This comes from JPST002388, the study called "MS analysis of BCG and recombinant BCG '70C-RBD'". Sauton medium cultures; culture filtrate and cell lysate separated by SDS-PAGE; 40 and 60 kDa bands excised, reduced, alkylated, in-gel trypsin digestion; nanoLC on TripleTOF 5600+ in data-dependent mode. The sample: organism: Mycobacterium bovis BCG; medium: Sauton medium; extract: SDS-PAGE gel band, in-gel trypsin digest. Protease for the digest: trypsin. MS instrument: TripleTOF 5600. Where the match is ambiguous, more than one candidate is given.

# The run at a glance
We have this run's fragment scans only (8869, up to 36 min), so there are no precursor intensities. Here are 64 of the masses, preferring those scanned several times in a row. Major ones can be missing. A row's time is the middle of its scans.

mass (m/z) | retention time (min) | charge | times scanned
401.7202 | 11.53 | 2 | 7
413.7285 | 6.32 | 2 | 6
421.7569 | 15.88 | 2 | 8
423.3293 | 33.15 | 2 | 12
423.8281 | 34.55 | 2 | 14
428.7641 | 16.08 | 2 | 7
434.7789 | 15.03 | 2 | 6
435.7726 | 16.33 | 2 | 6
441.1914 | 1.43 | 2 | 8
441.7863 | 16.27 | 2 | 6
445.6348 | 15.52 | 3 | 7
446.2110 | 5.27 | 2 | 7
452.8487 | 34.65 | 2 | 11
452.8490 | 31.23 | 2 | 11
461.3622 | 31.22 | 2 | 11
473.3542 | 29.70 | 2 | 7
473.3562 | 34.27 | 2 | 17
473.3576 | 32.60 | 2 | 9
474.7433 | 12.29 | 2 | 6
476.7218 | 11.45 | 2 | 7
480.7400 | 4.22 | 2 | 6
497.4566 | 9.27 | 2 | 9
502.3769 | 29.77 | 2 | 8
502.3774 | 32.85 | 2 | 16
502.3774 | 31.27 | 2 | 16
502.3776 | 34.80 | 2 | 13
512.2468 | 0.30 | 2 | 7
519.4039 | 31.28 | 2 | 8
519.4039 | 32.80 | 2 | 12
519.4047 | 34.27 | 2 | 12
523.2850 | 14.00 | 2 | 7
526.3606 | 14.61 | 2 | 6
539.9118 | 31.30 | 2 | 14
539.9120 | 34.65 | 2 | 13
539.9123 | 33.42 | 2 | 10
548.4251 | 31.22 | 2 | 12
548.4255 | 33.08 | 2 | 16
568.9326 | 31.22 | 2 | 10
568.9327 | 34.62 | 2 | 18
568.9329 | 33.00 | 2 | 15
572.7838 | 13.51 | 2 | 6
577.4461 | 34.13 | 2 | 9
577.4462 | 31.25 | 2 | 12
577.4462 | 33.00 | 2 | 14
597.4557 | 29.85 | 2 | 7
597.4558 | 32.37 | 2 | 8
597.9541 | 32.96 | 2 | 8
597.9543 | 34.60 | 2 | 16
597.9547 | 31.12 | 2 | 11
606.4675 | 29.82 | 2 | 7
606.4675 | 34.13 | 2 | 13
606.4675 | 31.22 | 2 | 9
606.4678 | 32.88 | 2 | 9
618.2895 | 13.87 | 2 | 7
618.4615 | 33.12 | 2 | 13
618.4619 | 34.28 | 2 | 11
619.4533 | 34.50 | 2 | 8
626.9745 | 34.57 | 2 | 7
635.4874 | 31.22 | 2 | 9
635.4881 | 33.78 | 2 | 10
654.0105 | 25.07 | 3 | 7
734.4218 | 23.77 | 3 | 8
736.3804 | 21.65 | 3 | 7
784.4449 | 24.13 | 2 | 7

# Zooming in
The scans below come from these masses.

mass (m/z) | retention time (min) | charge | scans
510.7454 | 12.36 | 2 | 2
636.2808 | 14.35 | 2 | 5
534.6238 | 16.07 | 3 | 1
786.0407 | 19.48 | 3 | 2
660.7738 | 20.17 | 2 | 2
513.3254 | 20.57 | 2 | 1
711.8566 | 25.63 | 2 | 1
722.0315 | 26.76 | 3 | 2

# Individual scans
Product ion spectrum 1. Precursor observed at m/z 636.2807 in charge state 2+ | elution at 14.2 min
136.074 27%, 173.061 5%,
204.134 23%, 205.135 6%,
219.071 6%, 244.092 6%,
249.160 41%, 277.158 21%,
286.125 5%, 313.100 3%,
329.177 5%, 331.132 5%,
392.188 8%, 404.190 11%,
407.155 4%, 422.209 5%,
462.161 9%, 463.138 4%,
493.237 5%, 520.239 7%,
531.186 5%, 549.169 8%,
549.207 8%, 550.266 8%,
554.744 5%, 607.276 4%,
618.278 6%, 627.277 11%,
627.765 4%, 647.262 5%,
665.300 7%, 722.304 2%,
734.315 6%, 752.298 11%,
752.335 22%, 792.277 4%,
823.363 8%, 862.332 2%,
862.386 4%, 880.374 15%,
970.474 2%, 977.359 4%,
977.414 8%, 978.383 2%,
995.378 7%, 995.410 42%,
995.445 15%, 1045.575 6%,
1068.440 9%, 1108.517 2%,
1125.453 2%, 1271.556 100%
Annotated peaks: no ion series assigned
Top hit: none found

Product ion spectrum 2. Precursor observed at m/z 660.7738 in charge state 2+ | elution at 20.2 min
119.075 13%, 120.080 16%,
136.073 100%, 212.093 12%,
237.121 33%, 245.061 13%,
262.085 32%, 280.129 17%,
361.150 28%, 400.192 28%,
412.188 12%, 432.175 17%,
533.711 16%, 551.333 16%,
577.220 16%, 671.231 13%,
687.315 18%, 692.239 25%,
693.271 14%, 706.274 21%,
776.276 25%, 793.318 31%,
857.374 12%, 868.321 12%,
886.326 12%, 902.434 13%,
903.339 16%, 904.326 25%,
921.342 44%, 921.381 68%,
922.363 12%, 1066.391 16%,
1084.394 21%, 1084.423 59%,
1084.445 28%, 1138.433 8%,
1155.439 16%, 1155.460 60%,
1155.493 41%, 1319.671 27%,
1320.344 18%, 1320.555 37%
Annotated peaks:
237.121  y2 +AF
400.192  y3 +Y
262.085  b2 +M[Oxidation]N
361.150  b3 +V
577.220  b5 +DT
793.318  b7 +DT
1084.423  b9 +QY
1155.460  b10 +A
1155.493  y10-H2O
245.061  b2-NH3
776.276  b7-NH3
903.339  b8-H2O
904.326  b8-NH3
1138.433  b10-NH3
120.080  immonium F
136.073  immonium Y
Top hit: M[Oxidation]NVDTDTQYAF
ID confidence: 0.99

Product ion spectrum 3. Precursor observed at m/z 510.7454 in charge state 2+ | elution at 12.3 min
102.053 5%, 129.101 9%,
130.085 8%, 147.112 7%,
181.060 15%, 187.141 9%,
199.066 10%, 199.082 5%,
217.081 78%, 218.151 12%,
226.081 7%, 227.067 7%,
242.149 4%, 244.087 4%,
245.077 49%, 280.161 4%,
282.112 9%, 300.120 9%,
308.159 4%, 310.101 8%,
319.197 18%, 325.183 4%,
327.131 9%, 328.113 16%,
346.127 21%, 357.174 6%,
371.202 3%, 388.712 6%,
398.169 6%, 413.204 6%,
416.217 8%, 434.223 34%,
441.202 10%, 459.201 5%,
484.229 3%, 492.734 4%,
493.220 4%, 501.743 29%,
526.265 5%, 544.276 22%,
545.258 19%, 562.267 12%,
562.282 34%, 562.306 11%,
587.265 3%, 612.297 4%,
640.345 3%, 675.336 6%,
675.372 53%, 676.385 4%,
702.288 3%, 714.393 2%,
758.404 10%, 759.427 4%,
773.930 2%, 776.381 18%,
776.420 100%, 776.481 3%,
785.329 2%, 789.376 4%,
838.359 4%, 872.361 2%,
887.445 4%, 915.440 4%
Annotated peaks:
147.112  y1 +K
218.151  y2 +A
319.197  y3 +T
434.223  y4 +D
562.282  y5 +Q
675.372  y6 +L
776.420  y7 +T
388.712  y7++
245.077  b2 +DE
346.127  b3 +T
459.201  b4 +L
587.265  b5 +Q
702.288  b6 +D
129.101  y1-H2O
130.085  y1-NH3
416.217  y4-H2O
544.276  y5-H2O
545.258  y5-NH3
758.404  y7-H2O
887.445  y8-H2O
227.067  b2-H2O
328.113  b3-H2O
441.202  b4-H2O
785.329  b7-H2O
217.081  a2
501.743  precursor-H2O++
242.149  internal-LQ
357.174  internal-LQD
102.053  immonium E
Top hit: DETLQDTAK
ID confidence: 0.99

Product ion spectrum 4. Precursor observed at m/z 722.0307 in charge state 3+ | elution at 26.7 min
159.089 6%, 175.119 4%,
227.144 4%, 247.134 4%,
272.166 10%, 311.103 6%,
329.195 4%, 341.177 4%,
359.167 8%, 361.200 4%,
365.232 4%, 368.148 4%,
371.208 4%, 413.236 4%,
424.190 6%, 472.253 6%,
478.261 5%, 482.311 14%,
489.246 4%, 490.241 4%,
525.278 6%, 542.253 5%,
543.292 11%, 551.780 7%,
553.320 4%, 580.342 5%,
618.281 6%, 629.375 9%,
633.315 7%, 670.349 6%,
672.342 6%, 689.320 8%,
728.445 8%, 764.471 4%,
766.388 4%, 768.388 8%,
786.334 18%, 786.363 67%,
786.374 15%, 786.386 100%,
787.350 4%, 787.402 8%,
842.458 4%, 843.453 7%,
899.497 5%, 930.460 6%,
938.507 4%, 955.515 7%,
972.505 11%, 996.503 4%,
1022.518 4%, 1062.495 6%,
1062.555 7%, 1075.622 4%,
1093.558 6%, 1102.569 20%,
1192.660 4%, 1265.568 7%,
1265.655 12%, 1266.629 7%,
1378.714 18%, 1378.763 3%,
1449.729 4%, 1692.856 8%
Annotated peaks:
175.119  y1 +R
489.246  y4 +AQD
618.281  y5 +E
689.320  y6 +A
786.374  y7 +P
1692.856  y15
996.503  y17++ +WL
359.167  b3 +TAW
472.253  b4 +L
543.292  b5 +A
672.342  b6 +E
955.515  b9 +GLL
1102.569  b10 +M[Oxidation]
1378.714  b12 +YL
525.278  b5-H2O
371.208  internal-AWL
413.236  internal-EGLL
424.190  internal-LM[Oxidation]Y
159.089  immonium W
Top hit: TAWLAEGLLM[Oxidation]YLPAEAQDR
ID confidence: 0.99

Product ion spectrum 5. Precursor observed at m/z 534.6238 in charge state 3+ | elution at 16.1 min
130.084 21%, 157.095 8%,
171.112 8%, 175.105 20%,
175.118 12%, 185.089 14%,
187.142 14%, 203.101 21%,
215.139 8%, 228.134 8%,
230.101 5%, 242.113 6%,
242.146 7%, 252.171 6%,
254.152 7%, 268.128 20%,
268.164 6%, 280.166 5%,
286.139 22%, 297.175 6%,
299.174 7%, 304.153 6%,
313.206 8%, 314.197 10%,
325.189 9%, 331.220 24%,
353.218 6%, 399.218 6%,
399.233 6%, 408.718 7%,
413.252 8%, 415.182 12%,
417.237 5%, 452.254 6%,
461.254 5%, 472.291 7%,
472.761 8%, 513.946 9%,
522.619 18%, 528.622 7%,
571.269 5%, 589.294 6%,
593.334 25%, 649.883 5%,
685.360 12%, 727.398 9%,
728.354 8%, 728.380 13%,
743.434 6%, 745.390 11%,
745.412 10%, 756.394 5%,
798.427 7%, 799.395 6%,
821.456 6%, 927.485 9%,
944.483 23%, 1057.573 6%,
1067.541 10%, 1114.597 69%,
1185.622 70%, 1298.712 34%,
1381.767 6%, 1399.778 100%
Annotated peaks:
175.118  y1 +R
331.220  y2 +R
745.390  y6
408.718  y7++ +A
944.483  y9 +GA
1057.573  y10 +L
1114.597  y11 +G
1185.622  y12 +A
1298.712  y13 +L
1399.778  y14 +T
203.101  b2 +TT
304.153  b3 +T
417.237  b4 +L
313.206  y2-H2O
314.197  y2-NH3
727.398  y6-H2O
728.380  y6-NH3
798.427  y7-H2O
799.395  y7-NH3
1381.767  y14-H2O
185.089  b2-H2O
286.139  b3-H2O
399.218  b4-H2O
175.105  a2
528.622  precursor-H2O+++
171.112  internal-GL
187.142  internal-TL-CO
215.139  internal-TL
228.134  internal-GLG
415.182  internal-PTTD
Top hit: TTTLAGLGAAPTTDRR
ID confidence: 0.99

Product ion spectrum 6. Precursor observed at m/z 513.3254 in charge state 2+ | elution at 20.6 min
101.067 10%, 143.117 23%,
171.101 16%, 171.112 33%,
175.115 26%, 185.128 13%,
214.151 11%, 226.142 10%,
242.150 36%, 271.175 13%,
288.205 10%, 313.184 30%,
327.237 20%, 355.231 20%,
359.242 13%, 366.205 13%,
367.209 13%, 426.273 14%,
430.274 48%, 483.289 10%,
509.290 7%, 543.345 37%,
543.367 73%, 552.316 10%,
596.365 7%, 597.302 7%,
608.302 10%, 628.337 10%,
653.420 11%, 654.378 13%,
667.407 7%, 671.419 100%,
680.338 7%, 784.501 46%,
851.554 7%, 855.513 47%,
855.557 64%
Annotated peaks:
288.205  y2 +LR
359.242  y3 +A
430.274  y4 +A
543.367  y5 +I
671.419  y6 +Q
784.501  y7 +L
855.557  y8 +A
171.112  b2 +AV
242.150  b3 +A
355.231  b4 +L
483.289  b5 +Q
667.407  b7 +IA
271.175  y2-NH3
143.117  a2
214.151  a3
327.237  a4
185.128  internal-AL
313.184  internal-ALQ
426.273  internal-ALQI
Top hit: AVALQIAALR
ID confidence: 0.99

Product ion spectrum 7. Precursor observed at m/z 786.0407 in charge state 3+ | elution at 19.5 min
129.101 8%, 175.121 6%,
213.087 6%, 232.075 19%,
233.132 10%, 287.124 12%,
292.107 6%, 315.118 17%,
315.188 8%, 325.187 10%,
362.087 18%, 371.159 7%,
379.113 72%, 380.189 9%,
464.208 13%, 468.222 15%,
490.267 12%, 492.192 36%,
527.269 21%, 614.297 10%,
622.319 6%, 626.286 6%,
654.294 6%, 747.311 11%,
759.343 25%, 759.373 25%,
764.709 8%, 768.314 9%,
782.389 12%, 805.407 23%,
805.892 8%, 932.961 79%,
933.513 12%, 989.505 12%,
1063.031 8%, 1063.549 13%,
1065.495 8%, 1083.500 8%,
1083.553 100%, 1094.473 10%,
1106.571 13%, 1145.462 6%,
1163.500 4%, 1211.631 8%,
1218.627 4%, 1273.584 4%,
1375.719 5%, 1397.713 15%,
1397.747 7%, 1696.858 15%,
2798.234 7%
Annotated peaks:
175.121  y1 +R
490.267  y4 +DLS
759.373  y7 +PGD
380.189  y7++
1083.553  y11
1211.631  y12 +K
1397.713  y13 +W
805.407  y15++ +PD
1696.858  y16 +S
932.961  y18++ +PA
989.505  y19++ +L
1063.031  y20++ +M[Oxidation]
232.075  b2 +C[Carbamidomethyl]A
379.113  b3 +M[Oxidation]
492.192  b4 +L
747.311  b7 +PAS
1145.462  b10 +PDW
1273.584  b11 +K
764.709  precursor-CH4SO+++
213.087  internal-PD
325.187  internal-PGAV
371.159  internal-ASPD
654.294  internal-PASPDW
Top hit: C[Carbamidomethyl]AM[Oxidation]LPASPDWKPGAVPGDDLSR
ID confidence: 0.99

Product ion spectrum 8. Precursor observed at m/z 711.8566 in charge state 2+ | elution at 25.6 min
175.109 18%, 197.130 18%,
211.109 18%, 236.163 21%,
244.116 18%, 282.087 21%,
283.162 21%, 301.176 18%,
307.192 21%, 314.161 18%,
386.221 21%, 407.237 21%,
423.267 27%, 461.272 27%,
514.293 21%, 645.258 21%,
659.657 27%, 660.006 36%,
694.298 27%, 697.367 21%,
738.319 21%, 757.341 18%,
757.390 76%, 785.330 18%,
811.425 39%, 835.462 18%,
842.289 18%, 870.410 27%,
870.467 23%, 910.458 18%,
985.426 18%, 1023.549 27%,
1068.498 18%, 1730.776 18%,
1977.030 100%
Annotated peaks: no ion series assigned
Top hit: unknown

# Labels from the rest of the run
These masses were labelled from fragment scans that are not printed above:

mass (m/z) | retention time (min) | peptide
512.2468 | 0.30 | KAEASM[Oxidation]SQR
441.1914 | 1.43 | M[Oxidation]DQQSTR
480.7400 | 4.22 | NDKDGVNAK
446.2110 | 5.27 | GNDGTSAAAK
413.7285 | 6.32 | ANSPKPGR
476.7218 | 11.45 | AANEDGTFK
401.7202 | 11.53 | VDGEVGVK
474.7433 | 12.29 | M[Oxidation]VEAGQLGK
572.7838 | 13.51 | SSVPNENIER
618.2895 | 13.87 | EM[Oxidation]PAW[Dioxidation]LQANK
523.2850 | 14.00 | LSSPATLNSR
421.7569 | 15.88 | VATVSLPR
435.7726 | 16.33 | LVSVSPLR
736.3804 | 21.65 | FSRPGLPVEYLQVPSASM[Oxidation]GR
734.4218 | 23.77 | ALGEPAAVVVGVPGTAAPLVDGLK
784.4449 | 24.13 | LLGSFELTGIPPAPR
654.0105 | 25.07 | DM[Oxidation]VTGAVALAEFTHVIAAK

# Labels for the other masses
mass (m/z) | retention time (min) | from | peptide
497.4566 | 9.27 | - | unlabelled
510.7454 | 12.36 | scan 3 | DETLQDTAK
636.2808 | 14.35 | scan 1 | unlabelled
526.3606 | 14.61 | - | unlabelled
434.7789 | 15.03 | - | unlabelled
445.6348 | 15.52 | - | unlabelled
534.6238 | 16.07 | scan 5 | TTTLAGLGAAPTTDRR
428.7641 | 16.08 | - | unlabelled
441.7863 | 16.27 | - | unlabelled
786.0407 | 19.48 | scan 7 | C[Carbamidomethyl]AM[Oxidation]LPASPDWKPGAVPGDDLSR
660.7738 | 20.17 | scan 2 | M[Oxidation]NVDTDTQYAF
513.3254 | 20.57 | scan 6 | AVALQIAALR
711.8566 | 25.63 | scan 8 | unlabelled
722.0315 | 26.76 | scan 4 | TAWLAEGLLM[Oxidation]YLPAEAQDR
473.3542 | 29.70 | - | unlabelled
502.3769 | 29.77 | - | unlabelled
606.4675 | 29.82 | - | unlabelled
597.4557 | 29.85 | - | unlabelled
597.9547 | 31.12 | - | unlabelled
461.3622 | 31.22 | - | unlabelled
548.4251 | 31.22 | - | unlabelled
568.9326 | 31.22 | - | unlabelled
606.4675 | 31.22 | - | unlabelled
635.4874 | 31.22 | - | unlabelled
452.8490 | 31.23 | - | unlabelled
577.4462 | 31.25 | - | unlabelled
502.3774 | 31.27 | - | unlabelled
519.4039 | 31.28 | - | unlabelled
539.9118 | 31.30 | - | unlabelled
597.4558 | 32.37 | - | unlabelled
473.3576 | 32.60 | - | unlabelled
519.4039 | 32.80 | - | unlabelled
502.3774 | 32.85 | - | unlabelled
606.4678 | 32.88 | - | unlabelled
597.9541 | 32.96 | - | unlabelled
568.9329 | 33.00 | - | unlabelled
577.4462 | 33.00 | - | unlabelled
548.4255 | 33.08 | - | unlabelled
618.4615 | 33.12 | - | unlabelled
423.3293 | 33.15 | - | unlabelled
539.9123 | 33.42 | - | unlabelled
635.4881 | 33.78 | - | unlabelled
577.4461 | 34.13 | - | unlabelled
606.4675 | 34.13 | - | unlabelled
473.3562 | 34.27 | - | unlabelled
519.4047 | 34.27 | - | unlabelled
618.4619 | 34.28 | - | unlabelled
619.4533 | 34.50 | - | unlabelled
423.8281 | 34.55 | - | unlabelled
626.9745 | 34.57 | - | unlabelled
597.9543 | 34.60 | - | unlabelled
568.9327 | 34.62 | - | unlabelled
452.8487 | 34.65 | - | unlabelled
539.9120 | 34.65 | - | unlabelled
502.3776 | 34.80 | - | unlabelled